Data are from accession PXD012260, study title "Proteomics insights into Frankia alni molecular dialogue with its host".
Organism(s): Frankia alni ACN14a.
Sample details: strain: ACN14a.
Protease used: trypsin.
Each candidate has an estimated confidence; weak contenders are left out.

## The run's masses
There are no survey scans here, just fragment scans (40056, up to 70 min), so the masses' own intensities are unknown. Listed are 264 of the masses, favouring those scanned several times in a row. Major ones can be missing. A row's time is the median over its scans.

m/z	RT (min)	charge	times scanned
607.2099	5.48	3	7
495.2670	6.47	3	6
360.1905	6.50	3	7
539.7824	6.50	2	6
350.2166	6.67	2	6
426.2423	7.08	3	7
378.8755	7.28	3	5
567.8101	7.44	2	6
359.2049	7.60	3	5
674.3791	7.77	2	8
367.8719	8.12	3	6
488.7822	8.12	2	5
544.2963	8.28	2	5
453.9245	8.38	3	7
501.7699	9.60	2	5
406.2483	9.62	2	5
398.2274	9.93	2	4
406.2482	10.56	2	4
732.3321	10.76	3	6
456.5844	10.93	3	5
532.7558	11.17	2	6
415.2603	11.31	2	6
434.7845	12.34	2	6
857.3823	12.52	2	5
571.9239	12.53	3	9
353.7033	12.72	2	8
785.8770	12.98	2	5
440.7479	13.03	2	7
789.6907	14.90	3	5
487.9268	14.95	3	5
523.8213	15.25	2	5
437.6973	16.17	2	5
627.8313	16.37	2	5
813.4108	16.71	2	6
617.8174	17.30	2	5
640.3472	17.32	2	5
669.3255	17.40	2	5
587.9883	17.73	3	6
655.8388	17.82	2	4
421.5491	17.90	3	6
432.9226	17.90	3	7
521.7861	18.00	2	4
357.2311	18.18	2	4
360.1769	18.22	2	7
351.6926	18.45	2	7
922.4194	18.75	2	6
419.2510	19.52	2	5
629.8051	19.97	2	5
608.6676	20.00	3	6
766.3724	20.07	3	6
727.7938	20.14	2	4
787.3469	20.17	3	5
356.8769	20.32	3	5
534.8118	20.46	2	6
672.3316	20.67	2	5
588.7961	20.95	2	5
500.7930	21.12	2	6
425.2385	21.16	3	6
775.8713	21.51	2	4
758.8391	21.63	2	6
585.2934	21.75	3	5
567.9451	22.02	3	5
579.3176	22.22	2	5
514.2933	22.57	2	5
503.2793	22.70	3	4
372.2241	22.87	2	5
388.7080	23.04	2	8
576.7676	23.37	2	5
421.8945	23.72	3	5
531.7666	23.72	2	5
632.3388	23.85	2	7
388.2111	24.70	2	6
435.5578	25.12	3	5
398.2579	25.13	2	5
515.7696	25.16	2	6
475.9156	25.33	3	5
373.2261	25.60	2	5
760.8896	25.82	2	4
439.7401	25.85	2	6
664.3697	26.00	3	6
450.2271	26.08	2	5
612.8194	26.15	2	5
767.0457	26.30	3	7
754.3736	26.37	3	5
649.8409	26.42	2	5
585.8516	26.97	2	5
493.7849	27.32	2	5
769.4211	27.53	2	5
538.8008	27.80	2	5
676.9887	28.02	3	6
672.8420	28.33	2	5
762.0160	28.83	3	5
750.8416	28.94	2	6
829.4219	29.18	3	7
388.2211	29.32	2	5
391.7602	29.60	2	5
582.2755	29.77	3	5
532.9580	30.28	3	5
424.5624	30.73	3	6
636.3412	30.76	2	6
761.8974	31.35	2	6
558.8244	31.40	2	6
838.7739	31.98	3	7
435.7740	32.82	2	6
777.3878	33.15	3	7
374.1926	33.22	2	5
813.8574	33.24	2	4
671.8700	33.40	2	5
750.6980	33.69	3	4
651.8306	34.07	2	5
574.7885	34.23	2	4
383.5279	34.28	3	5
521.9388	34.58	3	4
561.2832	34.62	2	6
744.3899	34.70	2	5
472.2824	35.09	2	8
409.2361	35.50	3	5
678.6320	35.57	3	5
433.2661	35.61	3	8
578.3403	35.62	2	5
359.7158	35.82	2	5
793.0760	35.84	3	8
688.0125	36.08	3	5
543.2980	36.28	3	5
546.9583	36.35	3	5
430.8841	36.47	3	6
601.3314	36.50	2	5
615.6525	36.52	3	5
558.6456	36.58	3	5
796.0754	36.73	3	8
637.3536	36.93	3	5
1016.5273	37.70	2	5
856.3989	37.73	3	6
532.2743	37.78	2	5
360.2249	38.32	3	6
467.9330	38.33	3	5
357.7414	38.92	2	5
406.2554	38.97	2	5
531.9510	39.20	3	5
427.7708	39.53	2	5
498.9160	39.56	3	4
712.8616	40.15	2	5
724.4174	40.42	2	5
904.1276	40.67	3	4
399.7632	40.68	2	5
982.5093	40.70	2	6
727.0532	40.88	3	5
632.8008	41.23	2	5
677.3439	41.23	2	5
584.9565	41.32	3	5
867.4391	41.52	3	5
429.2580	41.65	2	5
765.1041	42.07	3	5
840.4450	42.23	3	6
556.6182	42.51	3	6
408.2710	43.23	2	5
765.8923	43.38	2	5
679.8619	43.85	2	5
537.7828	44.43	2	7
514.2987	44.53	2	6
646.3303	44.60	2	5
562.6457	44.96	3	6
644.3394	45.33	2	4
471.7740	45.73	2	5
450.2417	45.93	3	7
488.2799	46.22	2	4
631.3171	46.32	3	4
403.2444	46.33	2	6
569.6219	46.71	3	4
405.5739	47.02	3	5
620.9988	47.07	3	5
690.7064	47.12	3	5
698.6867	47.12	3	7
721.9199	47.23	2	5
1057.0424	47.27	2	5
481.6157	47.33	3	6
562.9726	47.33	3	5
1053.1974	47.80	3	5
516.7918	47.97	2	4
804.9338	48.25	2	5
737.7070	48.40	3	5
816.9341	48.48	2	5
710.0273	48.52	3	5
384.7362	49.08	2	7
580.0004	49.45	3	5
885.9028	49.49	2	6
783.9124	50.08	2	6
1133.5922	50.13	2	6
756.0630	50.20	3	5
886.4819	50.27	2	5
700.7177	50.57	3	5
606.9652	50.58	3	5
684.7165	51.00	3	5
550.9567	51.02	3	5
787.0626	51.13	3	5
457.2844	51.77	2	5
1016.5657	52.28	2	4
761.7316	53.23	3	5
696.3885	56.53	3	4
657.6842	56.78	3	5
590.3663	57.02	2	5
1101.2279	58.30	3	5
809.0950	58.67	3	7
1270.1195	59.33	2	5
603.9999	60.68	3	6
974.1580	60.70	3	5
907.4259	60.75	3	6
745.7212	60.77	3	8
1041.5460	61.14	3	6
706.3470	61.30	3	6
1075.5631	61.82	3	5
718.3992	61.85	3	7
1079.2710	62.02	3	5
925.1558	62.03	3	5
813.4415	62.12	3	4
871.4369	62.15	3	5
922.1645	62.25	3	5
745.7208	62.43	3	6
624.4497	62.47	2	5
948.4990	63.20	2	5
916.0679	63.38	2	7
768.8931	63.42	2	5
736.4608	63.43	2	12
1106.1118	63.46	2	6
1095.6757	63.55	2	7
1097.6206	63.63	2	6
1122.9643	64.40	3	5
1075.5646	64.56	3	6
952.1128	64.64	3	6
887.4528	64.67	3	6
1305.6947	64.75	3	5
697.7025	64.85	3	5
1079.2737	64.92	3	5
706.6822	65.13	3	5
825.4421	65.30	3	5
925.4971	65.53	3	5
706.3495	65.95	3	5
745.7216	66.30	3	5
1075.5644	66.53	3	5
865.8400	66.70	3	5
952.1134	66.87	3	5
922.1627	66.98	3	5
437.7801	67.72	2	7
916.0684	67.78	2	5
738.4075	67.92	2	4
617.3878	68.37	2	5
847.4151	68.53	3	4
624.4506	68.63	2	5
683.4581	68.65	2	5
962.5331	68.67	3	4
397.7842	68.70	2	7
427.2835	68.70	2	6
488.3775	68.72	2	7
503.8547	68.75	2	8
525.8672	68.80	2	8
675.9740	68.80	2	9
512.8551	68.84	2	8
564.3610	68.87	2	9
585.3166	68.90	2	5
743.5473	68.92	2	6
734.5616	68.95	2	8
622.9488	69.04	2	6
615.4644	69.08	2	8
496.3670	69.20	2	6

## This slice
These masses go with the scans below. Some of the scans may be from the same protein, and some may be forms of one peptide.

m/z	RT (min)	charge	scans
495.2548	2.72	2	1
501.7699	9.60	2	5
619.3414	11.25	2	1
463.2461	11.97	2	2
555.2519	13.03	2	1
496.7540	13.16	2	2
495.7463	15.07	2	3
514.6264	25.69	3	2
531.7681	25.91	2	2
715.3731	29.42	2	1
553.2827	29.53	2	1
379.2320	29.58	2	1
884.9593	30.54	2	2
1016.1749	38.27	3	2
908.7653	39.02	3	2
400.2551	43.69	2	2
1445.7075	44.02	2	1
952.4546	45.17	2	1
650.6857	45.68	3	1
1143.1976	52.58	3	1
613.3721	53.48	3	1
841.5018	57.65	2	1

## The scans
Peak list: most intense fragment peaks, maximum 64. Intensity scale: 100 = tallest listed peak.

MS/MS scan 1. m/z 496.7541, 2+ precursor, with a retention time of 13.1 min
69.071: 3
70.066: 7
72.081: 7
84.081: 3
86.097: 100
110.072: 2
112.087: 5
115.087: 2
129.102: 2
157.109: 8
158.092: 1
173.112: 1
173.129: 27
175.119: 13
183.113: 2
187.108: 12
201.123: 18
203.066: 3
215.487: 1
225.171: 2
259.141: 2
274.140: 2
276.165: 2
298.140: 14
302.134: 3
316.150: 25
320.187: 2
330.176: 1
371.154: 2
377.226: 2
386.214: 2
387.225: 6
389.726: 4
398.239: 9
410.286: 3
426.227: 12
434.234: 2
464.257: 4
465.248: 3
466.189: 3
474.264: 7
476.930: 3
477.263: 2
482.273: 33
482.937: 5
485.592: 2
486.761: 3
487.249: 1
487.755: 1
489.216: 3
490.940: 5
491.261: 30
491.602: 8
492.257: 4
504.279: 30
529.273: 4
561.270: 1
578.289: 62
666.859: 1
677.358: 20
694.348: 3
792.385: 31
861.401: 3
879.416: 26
Leading candidate: ISDVSGSATR, probability 0.99
Source protein: Uncharacterized protein (FRAAL6767, Q0RAZ8)
Peaks accounted for:
72.08: immonium V
86.10: immonium L/I
112.09: immonium R-NH3
157.11: y1-H2O
158.09: y1-NH3
173.13: a2
175.12: y1
183.11: b2-H2O
187.11: internal VS
201.12: b2
203.07: internal SD
259.14: y2-NH3
276.17: y2
298.14: b3-H2O
302.13: internal SDV
316.15: b3
330.18: y3-NH3
434.23: y4
491.26: y5
578.29: y6
677.36: y7
792.39: y8
861.40: y9-H2O
879.42: y9

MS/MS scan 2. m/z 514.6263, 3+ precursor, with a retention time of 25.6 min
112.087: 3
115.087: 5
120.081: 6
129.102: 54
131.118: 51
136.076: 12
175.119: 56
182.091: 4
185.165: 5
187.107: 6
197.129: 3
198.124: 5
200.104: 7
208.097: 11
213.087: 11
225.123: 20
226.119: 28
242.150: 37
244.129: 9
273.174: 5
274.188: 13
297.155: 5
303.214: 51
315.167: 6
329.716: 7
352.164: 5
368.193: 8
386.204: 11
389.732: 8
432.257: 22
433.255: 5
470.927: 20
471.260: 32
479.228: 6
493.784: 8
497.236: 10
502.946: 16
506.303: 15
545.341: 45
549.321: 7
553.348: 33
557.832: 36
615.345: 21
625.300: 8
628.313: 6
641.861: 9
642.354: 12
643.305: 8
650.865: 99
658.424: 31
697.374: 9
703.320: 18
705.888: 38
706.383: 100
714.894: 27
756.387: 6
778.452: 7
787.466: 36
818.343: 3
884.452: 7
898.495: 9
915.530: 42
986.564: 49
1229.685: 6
Leading candidate: IQADKAQEILEKR, probability 0.99
Source protein: Uncharacterized protein (FRAAL6767, Q0RAZ8)
Peaks accounted for:
112.09: immonium R-NH3
175.12: y1
200.10: internal QA
225.12: b2-NH3
242.15: b2
244.13: internal DK
273.17: y4^2
303.21: y2
315.17: internal ADK
329.72: y5^2
386.20: internal ADKA
432.26: y3
493.78: y8^2
545.34: y4
549.32: y9-NH3^2
557.83: y9^2
615.35: y10^2
641.86: y11-H2O^2
642.35: y11-NH3^2
650.87: y11^2
658.42: y5
705.89: y12-H2O^2
706.38: y12-NH3^2
714.89: y12^2
787.47: y6
884.45: b8
898.50: y7-NH3
915.53: y7
986.56: y8
1229.69: y10

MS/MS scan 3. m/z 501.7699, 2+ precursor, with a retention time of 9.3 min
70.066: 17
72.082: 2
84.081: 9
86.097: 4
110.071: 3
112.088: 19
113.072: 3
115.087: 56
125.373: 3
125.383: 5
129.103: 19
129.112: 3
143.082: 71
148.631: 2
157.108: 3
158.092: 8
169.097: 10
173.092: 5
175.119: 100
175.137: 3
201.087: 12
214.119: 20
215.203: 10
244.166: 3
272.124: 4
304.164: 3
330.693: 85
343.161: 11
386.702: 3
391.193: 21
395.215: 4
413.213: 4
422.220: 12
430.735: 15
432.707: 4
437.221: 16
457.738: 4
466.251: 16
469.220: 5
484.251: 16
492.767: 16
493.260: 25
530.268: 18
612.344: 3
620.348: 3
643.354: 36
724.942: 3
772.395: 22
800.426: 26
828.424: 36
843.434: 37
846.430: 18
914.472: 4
Leading candidate: AAAELRSER, probability 0.99
Source protein: Uncharacterized protein (FRAAL6767, Q0RAZ8)
Peaks accounted for:
86.10: immonium L/I
112.09: immonium R-NH3
115.09: a2
129.11: immonium R
143.08: b2
157.11: y1-H2O
158.09: y1-NH3
173.09: internal AE-CO
175.12: y1
201.09: internal AE
214.12: b3
272.12: internal AAE
304.16: y2
330.69: y5^2
343.16: b4
386.70: y6-NH3^2
391.19: y3
395.22: y6^2
422.22: y7-NH3^2
430.74: y7^2
457.74: y8-NH3^2
466.25: y8^2
492.77: parent-H2O^2
493.26: parent-NH3^2
530.27: y4-NH3
612.34: b6
643.35: y5-NH3
772.40: y6-NH3
800.43: a8
828.42: b8
843.43: y7-NH3
914.47: y8-NH3

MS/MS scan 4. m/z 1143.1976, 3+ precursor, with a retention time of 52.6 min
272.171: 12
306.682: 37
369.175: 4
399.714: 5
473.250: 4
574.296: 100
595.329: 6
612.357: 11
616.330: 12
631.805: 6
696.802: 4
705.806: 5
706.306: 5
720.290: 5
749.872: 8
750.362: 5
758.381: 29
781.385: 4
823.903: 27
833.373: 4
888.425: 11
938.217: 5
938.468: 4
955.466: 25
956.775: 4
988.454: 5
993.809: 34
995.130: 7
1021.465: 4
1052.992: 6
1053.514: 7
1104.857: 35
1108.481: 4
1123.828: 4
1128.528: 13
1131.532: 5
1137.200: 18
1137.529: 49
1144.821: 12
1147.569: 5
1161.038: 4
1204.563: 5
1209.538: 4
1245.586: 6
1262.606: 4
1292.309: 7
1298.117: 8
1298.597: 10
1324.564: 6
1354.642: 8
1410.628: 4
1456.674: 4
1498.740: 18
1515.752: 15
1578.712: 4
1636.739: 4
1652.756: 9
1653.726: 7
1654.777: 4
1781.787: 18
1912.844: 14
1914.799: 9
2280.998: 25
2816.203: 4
Leading candidate: DAFDDRLSTSTNSLEEMPGVDTTFGEPSRPR, probability 0.99
Source protein: Uncharacterized protein (FRAAL6767, Q0RAZ8)
Peaks accounted for:
272.17: y2
306.68: y5^2
369.18: internal PGVD
399.71: y7^2
473.25: y8^2
574.30: y10^2
595.33: y5-NH3
612.36: y5
631.81: y11^2
696.80: b13-H2O^2
705.81: b13^2
706.31: b13^2 13C
720.29: b6
749.87: y14-NH3^2
758.38: y14^2
781.39: y7-NH3
823.90: y15^2
833.37: b7
888.43: y16^2
1021.47: b9
1052.99: y19^2
1104.86: y30^3
1108.48: b10
1137.20: parent-H2O^3
1137.53: parent-NH3^3
1147.57: y10
1209.54: b11
1245.59: y11-NH3
1262.61: y11
1298.12: y24^2
1354.64: y25^2
1410.63: b13
1498.74: y14-NH3
1515.75: y14
1578.71: b29^2
1652.76: b15
1781.79: b16
1912.84: b17
2281.00: b21
2816.20: b26

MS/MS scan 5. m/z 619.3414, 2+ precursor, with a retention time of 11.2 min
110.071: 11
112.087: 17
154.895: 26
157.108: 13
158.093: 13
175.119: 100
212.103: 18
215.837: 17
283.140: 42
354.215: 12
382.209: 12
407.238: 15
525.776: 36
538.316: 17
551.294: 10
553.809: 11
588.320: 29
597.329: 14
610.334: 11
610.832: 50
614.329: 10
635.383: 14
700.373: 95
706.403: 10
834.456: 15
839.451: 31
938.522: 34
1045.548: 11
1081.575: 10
Leading candidate: GGPAVRPAQAGTR, probability 0.99
Source protein: DUF58 domain-containing protein (FRAAL2158, Q0RNS9)
Peaks accounted for:
112.09: immonium R-NH3
157.11: y1-H2O
158.09: y1-NH3
175.12: y1
212.10: b3
283.14: b4
354.22: a5
382.21: b5
538.32: b6
553.81: y11-NH3^2
610.33: parent-H2O^2
610.83: parent-NH3^2
700.37: y7
706.40: b8
834.46: b9
839.45: y8-NH3
938.52: y9-NH3
1045.55: b12-H2O

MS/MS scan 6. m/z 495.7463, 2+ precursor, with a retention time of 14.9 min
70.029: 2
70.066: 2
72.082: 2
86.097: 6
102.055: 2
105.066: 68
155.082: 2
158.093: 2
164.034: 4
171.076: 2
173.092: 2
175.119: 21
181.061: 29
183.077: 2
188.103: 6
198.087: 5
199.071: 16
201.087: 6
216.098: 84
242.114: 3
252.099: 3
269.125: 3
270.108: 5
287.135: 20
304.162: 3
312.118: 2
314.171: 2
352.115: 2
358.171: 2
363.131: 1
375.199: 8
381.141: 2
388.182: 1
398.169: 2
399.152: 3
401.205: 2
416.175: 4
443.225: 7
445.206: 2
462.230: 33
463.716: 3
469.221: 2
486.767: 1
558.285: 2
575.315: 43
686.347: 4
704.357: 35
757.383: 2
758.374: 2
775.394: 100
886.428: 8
Leading candidate: SQAELSAER, probability 0.99
Source protein: Uncharacterized protein (FRAAL6767, Q0RAZ8)
Peaks accounted for:
86.10: immonium L/I
102.06: immonium E
158.09: y1-NH3
173.09: internal AE-CO
175.12: y1
183.08: internal AE-H2O
188.10: a2
198.09: b2-H2O
199.07: b2-NH3
201.09: internal AE
216.10: b2
269.13: b3-H2O
270.11: b3-NH3
287.14: b3
304.16: y2
314.17: internal AEL
358.17: y3-NH3
375.20: y3
388.18: a4
398.17: b4-H2O
399.15: b4-NH3
401.21: internal AELS
416.18: b4
443.23: y8-H2O^2
445.21: y4-NH3
462.23: y4
558.29: y5-NH3
575.32: y5
686.35: y6-H2O
704.36: y6
757.38: y7-H2O
758.37: y7-NH3
775.39: y7
886.43: y8-NH3

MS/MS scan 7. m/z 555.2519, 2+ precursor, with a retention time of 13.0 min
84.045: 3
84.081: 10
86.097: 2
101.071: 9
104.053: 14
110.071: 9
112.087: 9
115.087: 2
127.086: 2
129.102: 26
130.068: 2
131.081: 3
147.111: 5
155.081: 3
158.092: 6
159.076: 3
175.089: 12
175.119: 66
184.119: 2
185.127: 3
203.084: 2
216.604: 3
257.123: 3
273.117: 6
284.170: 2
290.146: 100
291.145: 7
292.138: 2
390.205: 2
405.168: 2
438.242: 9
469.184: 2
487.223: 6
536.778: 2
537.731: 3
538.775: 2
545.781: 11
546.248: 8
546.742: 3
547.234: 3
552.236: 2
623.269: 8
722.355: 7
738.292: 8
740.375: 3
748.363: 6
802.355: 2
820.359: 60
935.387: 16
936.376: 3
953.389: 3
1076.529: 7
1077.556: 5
Leading candidate: ASGRDAFDDR, probability 0.99
Source protein: Uncharacterized protein (FRAAL6767, Q0RAZ8)
Peaks accounted for:
112.09: immonium R-NH3
131.08: a2
158.09: y1-NH3
159.08: b2
175.12: y1
273.12: y2-NH3
290.15: y2
405.17: y3
487.22: b5
546.25: parent-H2O^2
546.74: parent-NH3^2
552.24: y4
623.27: y5
738.29: y6
802.36: b8-H2O
820.36: b8
935.39: b9

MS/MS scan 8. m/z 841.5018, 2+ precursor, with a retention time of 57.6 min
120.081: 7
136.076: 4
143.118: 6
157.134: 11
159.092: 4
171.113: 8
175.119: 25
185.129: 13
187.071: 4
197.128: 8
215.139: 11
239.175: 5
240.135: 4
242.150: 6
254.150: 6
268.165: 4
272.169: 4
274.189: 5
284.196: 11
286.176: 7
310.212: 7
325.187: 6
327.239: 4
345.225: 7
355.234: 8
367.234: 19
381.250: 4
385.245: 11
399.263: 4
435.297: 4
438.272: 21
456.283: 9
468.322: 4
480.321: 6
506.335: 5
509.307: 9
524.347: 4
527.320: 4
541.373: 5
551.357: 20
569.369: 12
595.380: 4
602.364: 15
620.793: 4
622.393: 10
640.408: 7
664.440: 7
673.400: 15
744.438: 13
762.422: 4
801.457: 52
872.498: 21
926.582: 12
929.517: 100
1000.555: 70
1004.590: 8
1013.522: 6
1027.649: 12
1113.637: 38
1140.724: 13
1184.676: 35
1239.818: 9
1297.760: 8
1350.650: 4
Leading candidate: GLLTLALAGAGAAGTVAVR, probability 0.99
Source protein: Uncharacterized protein (FRAAL6767, Q0RAZ8)
Peaks accounted for:
143.12: a2
157.13: internal LA-CO
171.11: b2
175.12: y1
185.13: internal LA
197.13: internal LT-H2O
215.14: internal LT
242.15: internal LAG
268.17: internal TLA-H2O
274.19: y2
284.20: b3
286.18: internal TLA
345.23: y3
367.23: b4-H2O
385.25: b4
399.26: internal LTLA
480.32: b5-H2O
541.37: a6
551.36: b6-H2O
569.37: b6
602.36: y6
664.44: b7-H2O
673.40: y7
744.44: y8
801.46: y9
872.50: y10
929.52: y11
1000.56: y12
1113.64: y13
1184.68: y14
1297.76: y15

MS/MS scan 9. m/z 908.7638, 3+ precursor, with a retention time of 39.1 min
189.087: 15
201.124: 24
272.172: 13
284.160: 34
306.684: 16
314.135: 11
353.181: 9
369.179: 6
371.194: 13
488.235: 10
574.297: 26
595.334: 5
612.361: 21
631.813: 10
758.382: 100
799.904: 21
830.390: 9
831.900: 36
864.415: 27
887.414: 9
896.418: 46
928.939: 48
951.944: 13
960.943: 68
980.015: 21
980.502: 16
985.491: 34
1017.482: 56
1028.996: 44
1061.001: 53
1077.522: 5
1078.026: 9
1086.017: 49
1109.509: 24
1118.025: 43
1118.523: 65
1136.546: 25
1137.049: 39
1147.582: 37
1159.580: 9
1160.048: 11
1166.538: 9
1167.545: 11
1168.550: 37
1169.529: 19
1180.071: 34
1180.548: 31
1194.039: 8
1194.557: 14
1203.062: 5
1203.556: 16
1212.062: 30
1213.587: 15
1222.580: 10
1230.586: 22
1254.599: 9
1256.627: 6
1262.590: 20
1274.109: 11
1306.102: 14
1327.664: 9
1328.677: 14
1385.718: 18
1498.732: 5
Against scan 4, this peptide measures about 703.30 Da lighter. Recurring here: that scan's y2, y5, y5^2, y10, y10^2, y11^2 and y14^2.
Leading candidate: LSTSTNSLEEM[+15.9949]PGVDTTFGEPSRPR, probability 0.99
Source protein: Uncharacterized protein (FRAAL6767, Q0RAZ8)
Peaks accounted for:
189.09: internal ST
201.12: b2
272.17: y2
284.16: b3-H2O
306.68: y5^2
314.14: internal EPS
369.18: internal PGVD
371.19: b4-H2O
574.30: y10^2
595.33: y5-NH3
612.36: y5
631.81: y11^2
758.38: y14^2
799.90: y15-CH4SO^2
831.90: y15^2
887.41: y16-H2O^2
896.42: y16^2
928.94: y17-CH4SO^2
951.94: y17-H2O^2
960.94: y17^2
985.49: y18-CH4SO^2
1017.48: y18^2
1029.00: y19-CH4SO^2
1061.00: y19^2
1086.02: y20-CH4SO^2
1109.51: y20-NH3^2
1118.03: y20^2
1118.52: y20^2 13C
1136.55: y21-CH4SO^2
1137.05: y21-CH4SO^2 13C
1147.58: y10
1168.55: y21^2
1180.07: y22-CH4SO^2
1203.06: y22-H2O^2
1203.56: y22-NH3^2
1212.06: y22^2
1274.11: y24-CH4SO^2
1306.10: y24^2
1498.73: y14-NH3

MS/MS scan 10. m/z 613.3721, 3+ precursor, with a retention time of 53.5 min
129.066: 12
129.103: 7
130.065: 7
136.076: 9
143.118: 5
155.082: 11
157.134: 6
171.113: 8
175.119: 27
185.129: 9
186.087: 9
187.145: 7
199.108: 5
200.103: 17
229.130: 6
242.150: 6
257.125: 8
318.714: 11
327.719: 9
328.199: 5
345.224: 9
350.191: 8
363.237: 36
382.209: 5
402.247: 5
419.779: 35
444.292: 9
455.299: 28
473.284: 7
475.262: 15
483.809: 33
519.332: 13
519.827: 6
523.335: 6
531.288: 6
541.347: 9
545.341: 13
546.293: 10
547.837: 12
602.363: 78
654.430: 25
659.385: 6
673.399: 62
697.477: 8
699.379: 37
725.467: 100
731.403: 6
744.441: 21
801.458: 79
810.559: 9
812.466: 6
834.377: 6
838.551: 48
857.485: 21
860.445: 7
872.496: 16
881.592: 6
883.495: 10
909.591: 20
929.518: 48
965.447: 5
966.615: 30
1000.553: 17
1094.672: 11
Compared with scan 8, this peptide measures about 156.11 Da heavier. The peaks in common include that scan's y3, y6, y7, y8, y9, y10, y11 and y12. Moved by the same mass: scan 8's b4 to 541.35 (b5 here), b6 to 725.47 (b7 here).
Leading candidate: RGLLTLALAGAGAAGTVAVR, probability 0.99
Source protein: Uncharacterized protein (FRAAL6767, Q0RAZ8)
Peaks accounted for:
129.07: internal AG
143.12: internal GL-CO
157.13: internal LA-CO
171.11: internal GL
175.12: y1
185.13: internal LA
186.09: internal GAG
200.10: internal AGA
242.15: internal LAG
257.13: internal AGAG
318.71: b6-H2O^2
327.72: b6^2
328.20: y3-NH3
345.22: y3
363.24: b7^2
419.78: b8^2
444.29: y4
455.30: b9^2
483.81: b10^2
519.33: b11^2
523.34: b5-H2O
541.35: b5
545.34: y5
547.84: b12^2
602.36: y6
654.43: b6
673.40: y7
697.48: a7
725.47: b7
744.44: y8
801.46: y9
810.56: a8
838.55: b8
872.50: y10
881.59: a9
909.59: b9
929.52: y11
966.62: b10
1000.55: y12
1094.67: b12

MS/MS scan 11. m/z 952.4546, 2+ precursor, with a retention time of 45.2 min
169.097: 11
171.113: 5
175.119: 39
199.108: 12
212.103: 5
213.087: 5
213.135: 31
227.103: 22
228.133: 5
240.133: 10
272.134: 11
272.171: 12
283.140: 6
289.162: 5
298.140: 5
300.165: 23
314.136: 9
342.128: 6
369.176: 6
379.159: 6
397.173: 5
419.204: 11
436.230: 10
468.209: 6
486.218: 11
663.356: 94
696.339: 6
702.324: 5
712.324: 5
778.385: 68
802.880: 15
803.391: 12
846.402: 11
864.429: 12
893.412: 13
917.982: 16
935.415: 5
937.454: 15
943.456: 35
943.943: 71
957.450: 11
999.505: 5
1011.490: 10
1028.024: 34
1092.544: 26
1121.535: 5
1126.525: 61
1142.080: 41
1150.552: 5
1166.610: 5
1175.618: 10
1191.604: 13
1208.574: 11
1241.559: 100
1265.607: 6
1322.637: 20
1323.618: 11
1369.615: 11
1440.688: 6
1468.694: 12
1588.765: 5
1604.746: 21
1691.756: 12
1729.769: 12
Leading candidate: unidentified

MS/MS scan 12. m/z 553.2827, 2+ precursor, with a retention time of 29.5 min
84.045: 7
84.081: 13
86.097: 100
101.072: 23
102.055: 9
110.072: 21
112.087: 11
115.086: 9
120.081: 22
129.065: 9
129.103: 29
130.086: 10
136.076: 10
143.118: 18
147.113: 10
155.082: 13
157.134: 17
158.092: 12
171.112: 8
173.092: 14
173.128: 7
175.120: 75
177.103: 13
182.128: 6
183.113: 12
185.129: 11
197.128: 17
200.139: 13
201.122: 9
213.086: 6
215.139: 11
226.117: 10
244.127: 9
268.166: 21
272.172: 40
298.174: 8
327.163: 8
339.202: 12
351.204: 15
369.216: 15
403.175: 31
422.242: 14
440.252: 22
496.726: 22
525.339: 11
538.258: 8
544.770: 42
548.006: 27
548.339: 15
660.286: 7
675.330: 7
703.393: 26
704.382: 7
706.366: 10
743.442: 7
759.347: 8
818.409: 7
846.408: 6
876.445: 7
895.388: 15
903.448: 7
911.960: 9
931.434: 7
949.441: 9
Leading candidate: RMDWAVTAR, probability 0.99
Source protein: DUF58 domain-containing protein (FRAAL2158, Q0RNS9)
Peaks accounted for:
112.09: immonium R-NH3
158.09: y1-NH3
175.12: y1
403.18: b3
544.77: parent-NH3^2
660.29: b5
703.39: y6
759.35: b6
818.41: y7
903.45: a8
931.43: b8
949.44: y8

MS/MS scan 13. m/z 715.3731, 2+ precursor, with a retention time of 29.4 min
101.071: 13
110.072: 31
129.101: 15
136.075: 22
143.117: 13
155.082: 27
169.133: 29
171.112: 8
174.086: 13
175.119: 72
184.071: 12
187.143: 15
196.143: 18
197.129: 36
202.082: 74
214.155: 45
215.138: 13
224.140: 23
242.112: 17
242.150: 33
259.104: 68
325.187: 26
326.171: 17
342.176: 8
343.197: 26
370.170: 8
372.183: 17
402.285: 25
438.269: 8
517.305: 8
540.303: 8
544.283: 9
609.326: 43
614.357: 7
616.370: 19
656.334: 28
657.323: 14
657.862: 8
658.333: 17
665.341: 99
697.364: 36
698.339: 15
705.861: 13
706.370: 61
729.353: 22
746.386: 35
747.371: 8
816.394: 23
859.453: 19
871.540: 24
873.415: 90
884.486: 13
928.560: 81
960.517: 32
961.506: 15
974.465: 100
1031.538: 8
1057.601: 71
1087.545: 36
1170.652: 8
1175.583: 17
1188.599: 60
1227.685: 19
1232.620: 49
Leading candidate: QLTLTGSANSGPAGR, probability 0.99
Source protein: HTH lysR-type domain-containing protein (FRAAL4759, Q0RGI7)
Peaks accounted for:
101.07: a1
175.12: y1
214.16: a2
224.14: b2-H2O
242.11: internal SGP
242.15: b2
259.10: internal NSG
325.19: b3-H2O
326.17: b3-NH3
343.20: b3
438.27: b4-H2O
540.30: b5-NH3
544.28: y6
614.36: b6
658.33: y7
706.37: parent-H2O^2
729.35: y8
816.39: y9
873.42: y10
974.47: y11
1087.55: y12
1188.60: y13

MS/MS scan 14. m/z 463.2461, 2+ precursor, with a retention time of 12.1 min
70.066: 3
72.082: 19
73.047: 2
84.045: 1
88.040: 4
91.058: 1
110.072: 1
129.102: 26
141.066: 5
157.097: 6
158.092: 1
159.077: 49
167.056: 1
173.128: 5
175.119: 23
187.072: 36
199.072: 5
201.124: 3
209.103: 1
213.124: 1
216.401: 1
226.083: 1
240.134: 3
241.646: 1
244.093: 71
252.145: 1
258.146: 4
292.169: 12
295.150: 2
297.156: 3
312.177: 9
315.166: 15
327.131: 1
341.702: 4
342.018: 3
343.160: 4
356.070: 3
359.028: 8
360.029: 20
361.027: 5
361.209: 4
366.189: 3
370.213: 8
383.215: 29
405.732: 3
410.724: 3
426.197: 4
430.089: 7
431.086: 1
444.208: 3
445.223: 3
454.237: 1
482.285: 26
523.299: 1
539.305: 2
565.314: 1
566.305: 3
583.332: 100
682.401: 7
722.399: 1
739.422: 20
Leading candidate: DAGVTVAHR, probability 0.99
Source protein: Uncharacterized protein (FRAAL6767, Q0RAZ8)
Peaks accounted for:
72.08: immonium V
88.04: a1
110.07: immonium H
129.10: internal GV-CO
157.10: internal GV
158.09: y1-NH3
159.08: a2
173.13: internal VT-CO
175.12: y1
187.07: b2
201.12: internal VT
209.10: internal AH
226.08: b3-H2O
240.13: internal GVT-H2O
241.65: y4^2
244.09: b3
258.15: internal GVT
292.17: y5^2
295.15: y2-NH3
312.18: y2
315.17: a4
341.70: y6^2
343.16: b4
361.21: y7-H2O^2
366.19: y3-NH3
370.21: y7^2
383.22: y3
405.73: y8^2
426.20: b5-H2O
444.21: b5
454.24: parent-H2O^2
482.29: y4
565.31: y5-H2O
566.31: y5-NH3
583.33: y5
682.40: y6
722.40: y7-NH3
739.42: y7

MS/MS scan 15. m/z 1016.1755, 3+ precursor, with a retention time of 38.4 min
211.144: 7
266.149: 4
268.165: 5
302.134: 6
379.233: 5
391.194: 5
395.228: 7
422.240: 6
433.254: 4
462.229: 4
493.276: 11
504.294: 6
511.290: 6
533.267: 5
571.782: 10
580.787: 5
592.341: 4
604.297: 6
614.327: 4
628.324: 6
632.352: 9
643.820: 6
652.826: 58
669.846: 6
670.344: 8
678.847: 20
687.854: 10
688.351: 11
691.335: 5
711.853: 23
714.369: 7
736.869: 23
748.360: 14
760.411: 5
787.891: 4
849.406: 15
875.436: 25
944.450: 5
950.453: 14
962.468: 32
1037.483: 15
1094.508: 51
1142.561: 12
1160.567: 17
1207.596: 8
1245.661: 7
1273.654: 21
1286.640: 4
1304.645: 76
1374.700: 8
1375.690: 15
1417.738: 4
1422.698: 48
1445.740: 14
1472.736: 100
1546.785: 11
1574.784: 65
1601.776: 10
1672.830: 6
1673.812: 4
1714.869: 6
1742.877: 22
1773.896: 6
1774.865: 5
Leading candidate: RYLAQQDSPTITAEPAPIGSTTGSAAATDR, probability 0.99
Source protein: Uncharacterized protein (FRAAL6767, Q0RAZ8)
Peaks accounted for:
211.14: internal PI
266.15: internal PAP
268.17: internal PIG
302.13: internal TAE
379.23: internal PAPI
391.19: y3
433.25: b3
462.23: y4
504.29: b4
533.27: y5
571.78: b10-H2O^2
580.79: b10^2
628.32: b11-H2O^2
632.35: b5
643.82: y14-H2O^2
652.83: y14^2
678.85: b12-H2O^2
687.85: b12^2
688.35: y15^2
691.34: y7
714.37: b13-H2O^2
736.87: y16^2
748.36: y8
760.41: b6
787.89: b14^2
849.41: y9
875.44: b7
944.45: b8-H2O
950.45: y10
962.47: b8
1037.48: y11
1094.51: y12
1142.56: b10-H2O
1160.57: b10
1207.60: y13
1245.66: a11
1273.65: b11
1286.64: y14-H2O
1304.65: y14
1374.70: b12
1375.69: y15
1417.74: a13
1445.74: b13
1472.74: y16
1546.79: a14
1574.78: b14
1601.78: y17
1672.83: y18
1714.87: a16
1742.88: b16

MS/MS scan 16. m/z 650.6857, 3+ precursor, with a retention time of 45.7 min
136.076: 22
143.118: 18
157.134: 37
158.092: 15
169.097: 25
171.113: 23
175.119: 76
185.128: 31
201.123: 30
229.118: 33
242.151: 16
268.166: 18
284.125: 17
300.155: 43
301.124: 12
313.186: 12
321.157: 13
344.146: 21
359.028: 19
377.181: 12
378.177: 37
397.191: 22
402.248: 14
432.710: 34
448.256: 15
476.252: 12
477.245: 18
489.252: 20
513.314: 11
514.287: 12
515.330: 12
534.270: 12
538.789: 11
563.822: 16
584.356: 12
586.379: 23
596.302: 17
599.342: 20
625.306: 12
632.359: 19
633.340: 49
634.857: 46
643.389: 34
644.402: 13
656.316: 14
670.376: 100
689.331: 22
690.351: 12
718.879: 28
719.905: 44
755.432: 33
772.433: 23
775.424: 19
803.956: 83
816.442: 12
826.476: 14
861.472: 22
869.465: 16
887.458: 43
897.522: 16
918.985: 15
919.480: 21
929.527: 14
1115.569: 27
Leading candidate: LDDPAVAAAVAASPDAALRR, probability 0.99
Source protein: ATP/GTP binding protein (FRAAL1710, Q0RQ14)
Peaks accounted for:
158.09: y1-NH3
175.12: y1
201.12: a2
229.12: b2
242.15: internal AVA
268.17: internal PAV
284.13: internal DPA
313.19: internal AVAA
344.15: b3
514.29: y10^2
563.82: y11^2
586.38: y5
599.34: y12^2
634.86: y13^2
670.38: y14^2
719.91: y15^2
755.43: y16^2
803.96: y17^2
861.47: y18^2
918.99: y19^2
919.48: y19^2 13C
Probable co-eluting peptide: LADLDEGALGAVR [z=2] - b2 185.13, b3 300.16, y4 402.25, y5 515.33, y7 643.39, y8 772.43, y9 887.46, y11 1115.57

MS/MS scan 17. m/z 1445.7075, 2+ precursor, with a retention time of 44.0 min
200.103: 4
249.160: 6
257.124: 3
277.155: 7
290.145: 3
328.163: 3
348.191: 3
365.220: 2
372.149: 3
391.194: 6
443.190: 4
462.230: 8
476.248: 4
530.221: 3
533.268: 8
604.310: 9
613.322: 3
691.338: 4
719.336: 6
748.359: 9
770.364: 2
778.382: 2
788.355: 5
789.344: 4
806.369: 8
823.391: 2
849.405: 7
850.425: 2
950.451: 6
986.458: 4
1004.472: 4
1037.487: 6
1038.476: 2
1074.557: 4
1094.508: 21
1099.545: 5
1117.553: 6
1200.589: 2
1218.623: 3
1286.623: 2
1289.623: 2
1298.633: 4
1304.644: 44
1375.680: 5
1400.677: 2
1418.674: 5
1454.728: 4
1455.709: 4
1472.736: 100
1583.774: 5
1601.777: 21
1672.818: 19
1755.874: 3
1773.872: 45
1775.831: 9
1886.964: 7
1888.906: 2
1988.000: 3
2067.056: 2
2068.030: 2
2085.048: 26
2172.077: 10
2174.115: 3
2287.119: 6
Relative to scan 15, the neutral mass is about 156.10 Da lighter. Recurring here: that scan's y10, y11, y12, y14, y15, y16, y17 and y18. Moved by the same mass: that scan's b3 to 277.16 (b2 here), b4 to 348.19 (b3 here), b5 to 476.25 (b4 here), b6 to 604.31 (b5 here), b7 to 719.34 (b6 here).
Leading candidate: YLAQQDSPTITAEPAPIGSTTGSAAATDR, probability 0.99
Source protein: Uncharacterized protein (FRAAL6767, Q0RAZ8)
Peaks accounted for:
200.10: internal AQ
249.16: a2
257.12: internal QQ
277.16: b2
290.15: y2
328.16: internal AQQ
348.19: b3
372.15: internal QQD
391.19: y3
443.19: internal AQQD
462.23: y4
476.25: b4
533.27: y5
604.31: b5
613.32: internal PTITAE
691.34: y7
719.34: b6
748.36: y8
788.36: b7-H2O
789.34: b7-NH3
806.37: b7
849.41: y9
950.45: y10
986.46: b9-H2O
1004.47: b9
1037.49: y11
1094.51: y12
1099.55: b10-H2O
1117.55: b10
1200.59: b11-H2O
1286.62: y14-H2O
1298.63: y27-H2O^2
1304.64: y14
1375.68: y15
1400.68: b13-H2O
1418.67: b13
1454.73: y16-H2O
1455.71: y16-NH3
1472.74: y16
1583.77: y17-H2O
1601.78: y17
1672.82: y18
1773.87: y19
1988.00: y21
2068.03: y22-NH3
2085.05: y22
2172.08: y23
2287.12: b23

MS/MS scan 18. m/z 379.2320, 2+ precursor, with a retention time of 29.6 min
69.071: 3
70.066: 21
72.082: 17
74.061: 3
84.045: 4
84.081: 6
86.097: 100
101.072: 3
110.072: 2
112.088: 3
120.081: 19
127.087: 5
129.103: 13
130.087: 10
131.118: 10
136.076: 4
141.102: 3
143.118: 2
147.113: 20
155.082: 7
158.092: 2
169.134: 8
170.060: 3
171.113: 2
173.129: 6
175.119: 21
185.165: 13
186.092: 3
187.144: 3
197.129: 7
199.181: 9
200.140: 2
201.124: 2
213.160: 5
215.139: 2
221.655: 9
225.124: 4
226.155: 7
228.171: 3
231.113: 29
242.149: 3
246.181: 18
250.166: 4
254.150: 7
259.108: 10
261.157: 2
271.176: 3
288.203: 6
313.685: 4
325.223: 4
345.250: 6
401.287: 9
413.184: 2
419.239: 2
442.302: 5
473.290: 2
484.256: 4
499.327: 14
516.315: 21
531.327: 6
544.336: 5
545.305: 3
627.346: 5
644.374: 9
Leading candidate: IAGDILR, probability 0.90; LAGVELR, probability 0.05
More than one peptide fits the precursor and some of the fragments.
Source protein: ATP/GTP binding protein (FRAAL1710, Q0RQ14)
Peaks accounted for, taking the likeliest candidate:
86.10: immonium L/I
112.09: immonium R-NH3
158.09: y1-NH3
175.12: y1
242.15: b3
271.18: y2-NH3
288.20: y2
313.69: y6-H2O^2
401.29: y3
516.32: y4
627.35: y6-NH3
644.37: y6

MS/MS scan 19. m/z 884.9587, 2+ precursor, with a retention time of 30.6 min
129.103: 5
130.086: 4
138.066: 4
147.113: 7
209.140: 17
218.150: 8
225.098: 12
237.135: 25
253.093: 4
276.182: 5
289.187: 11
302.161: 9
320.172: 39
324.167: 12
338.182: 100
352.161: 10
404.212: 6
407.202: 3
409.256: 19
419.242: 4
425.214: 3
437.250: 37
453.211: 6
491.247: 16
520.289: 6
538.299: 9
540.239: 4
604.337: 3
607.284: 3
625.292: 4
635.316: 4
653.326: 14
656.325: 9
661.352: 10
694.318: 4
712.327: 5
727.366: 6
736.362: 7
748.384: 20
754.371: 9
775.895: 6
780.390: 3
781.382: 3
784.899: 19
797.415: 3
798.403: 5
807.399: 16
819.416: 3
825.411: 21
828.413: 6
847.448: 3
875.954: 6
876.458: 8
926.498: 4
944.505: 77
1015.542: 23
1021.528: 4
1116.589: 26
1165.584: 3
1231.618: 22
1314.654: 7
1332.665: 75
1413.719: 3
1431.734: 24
Leading candidate: ISHVTDTAPVSGLSDAAK, probability 0.99
Source protein: Uncharacterized protein (FRAAL6767, Q0RAZ8)
Peaks accounted for:
129.10: y1-H2O
130.09: y1-NH3
147.11: y1
209.14: internal HV-CO
218.15: y2
225.10: internal SH
237.14: internal HV
289.19: y3
320.17: b3-H2O
324.17: internal SHV
338.18: b3
404.21: y4
409.26: a4
419.24: b4-H2O
425.21: internal SHVT
437.25: b4
453.21: internal HVTD
491.25: y5
520.29: b5-H2O
538.30: b5
635.32: b6-H2O
653.33: b6
661.35: y7
736.36: b7-H2O
748.38: y8
754.37: b7
775.90: y16-H2O^2
784.90: y16^2
797.42: a8
807.40: b8-H2O
819.42: y17-H2O^2
825.41: b8
828.41: y17^2
847.45: y9
875.95: parent-H2O^2
876.46: parent-H2O^2 13C
926.50: y10-H2O
944.51: y10
1015.54: y11
1021.53: b10
1116.59: y12
1165.58: b12
1231.62: y13
1314.65: y14-H2O
1332.67: y14
1413.72: y15-H2O
1431.73: y15

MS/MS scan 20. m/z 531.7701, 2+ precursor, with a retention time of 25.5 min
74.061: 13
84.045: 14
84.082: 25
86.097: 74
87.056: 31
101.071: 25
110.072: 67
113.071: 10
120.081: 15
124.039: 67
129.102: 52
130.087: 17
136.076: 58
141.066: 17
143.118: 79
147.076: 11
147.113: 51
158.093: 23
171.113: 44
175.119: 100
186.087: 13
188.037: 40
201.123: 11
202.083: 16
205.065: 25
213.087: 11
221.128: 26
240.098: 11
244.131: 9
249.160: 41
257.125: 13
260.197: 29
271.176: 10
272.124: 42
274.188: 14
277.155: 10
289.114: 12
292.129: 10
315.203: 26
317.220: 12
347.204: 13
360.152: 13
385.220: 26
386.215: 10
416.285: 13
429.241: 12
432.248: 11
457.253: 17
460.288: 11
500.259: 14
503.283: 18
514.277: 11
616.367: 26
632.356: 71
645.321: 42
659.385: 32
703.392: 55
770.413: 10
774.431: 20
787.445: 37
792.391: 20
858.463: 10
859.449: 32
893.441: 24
Leading candidate: SSNAAGGIMVR, probability 0.85; anything else, probability 0.15
Source protein: Mannose-1-phosphate guanyltransferase (FRAAL2265, Q0RNH4)
Peaks accounted for:
86.10: immonium L/I
87.06: immonium N
147.08: a2
158.09: y1-NH3
175.12: y1
186.09: internal AGG
257.13: internal NAA
274.19: y2
289.11: b3
360.15: b4
632.36: y6
703.39: y7
774.43: y8
Probable co-eluting peptide: LYQQAITAR [z=2] - b2 277.16, y3 347.20, y4 460.29, y6 659.39, y7 787.45

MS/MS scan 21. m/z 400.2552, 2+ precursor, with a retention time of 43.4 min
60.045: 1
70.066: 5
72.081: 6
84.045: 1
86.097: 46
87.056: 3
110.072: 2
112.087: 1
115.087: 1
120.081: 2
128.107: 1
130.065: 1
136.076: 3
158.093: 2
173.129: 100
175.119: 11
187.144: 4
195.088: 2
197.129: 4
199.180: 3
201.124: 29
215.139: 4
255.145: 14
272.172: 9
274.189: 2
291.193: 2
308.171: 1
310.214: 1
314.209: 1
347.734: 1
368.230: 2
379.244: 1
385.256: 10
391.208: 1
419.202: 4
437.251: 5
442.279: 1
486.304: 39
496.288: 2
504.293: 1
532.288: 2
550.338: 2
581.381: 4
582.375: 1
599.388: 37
Leading candidate: SLLTLPR, probability 0.99
Source protein: DUF58 domain-containing protein (FRAAL2158, Q0RNS9)
Peaks accounted for:
60.05: a1
70.07: immonium P
86.10: immonium L/I
112.09: immonium R-NH3
158.09: y1-NH3
173.13: a2
175.12: y1
187.14: internal LT-CO
197.13: internal LT-H2O
201.12: b2
215.14: internal LT
255.15: y2-NH3
272.17: y2
291.19: y5-H2O^2
314.21: b3
347.73: y6-H2O^2
368.23: y3-NH3
385.26: y3
486.30: y4
581.38: y5-H2O
599.39: y5

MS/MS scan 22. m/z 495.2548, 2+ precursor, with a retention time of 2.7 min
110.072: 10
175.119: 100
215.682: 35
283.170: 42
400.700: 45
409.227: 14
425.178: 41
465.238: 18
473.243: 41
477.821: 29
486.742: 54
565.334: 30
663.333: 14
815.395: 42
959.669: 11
Leading candidate: TAHDRPHR, probability 0.90
Source protein: DUF58 domain-containing protein (FRAAL2158, Q0RNS9)
Peaks accounted for:
110.07: immonium H
175.12: y1
283.17: y4^2
400.70: y6-NH3^2
409.23: y3
425.18: b4
486.74: parent-NH3^2
565.33: y4
663.33: y5-NH3
815.40: b7

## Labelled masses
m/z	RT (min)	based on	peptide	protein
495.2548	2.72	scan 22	TAHDRPHR	DUF58 domain-containing protein (Q0RNS9)
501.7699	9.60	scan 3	AAAELRSER	Uncharacterized protein (Q0RAZ8)
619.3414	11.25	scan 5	GGPAVRPAQAGTR	DUF58 domain-containing protein (Q0RNS9)
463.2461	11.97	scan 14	DAGVTVAHR	Uncharacterized protein (Q0RAZ8)
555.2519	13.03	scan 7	ASGRDAFDDR	Uncharacterized protein (Q0RAZ8)
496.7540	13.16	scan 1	ISDVSGSATR	Uncharacterized protein (Q0RAZ8)
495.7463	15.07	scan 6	SQAELSAER	Uncharacterized protein (Q0RAZ8)
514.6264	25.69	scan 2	IQADKAQEILEKR	Uncharacterized protein (Q0RAZ8)
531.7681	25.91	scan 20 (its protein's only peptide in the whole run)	SSNAAGGIMVR	Mannose-1-phosphate guanyltransferase (Q0RNH4) (rests on one peptide)
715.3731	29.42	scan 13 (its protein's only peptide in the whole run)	QLTLTGSANSGPAGR	HTH lysR-type domain-containing protein (Q0RGI7) (rests on one peptide)
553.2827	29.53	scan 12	RMDWAVTAR	DUF58 domain-containing protein (Q0RNS9)
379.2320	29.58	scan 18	IAGDILR	ATP/GTP binding protein (Q0RQ14)
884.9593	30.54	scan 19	ISHVTDTAPVSGLSDAAK	Uncharacterized protein (Q0RAZ8)
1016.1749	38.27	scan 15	RYLAQQDSPTITAEPAPIGSTTGSAAATDR	Uncharacterized protein (Q0RAZ8)
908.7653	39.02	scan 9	LSTSTNSLEEM[+15.9949]PGVDTTFGEPSRPR	Uncharacterized protein (Q0RAZ8)
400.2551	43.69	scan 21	SLLTLPR	DUF58 domain-containing protein (Q0RNS9)
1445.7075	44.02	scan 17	YLAQQDSPTITAEPAPIGSTTGSAAATDR	Uncharacterized protein (Q0RAZ8)
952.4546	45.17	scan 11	unknown	-
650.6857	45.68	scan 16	LDDPAVAAAVAASPDAALRR	ATP/GTP binding protein (Q0RQ14)
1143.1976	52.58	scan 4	DAFDDRLSTSTNSLEEMPGVDTTFGEPSRPR	Uncharacterized protein (Q0RAZ8)
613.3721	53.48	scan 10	RGLLTLALAGAGAAGTVAVR	Uncharacterized protein (Q0RAZ8)
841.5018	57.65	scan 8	GLLTLALAGAGAAGTVAVR	Uncharacterized protein (Q0RAZ8)

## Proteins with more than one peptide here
- Scans 1, 2, 3, 4, 6, 7, 8, 9, 10, 14, 15, 17 and 19: 13 peptides of Uncharacterized protein (FRAAL6767, Q0RAZ8). These scans cover residues 9-26, 56-74, 106-114, 117-125, 140-152 and 169-253 of its 253 residues.
- Scans 5, 12, 21 and 22: 4 peptides of DUF58 domain-containing protein (FRAAL2158, Q0RNS9). These scans cover residues 63-71, 157-171 and 324-336 of its 336 residues.
- Scans 16 and 18: 2 peptides of ATP/GTP binding protein (FRAAL1710, Q0RQ14). These scans cover residues 42-68 of its 417 residues.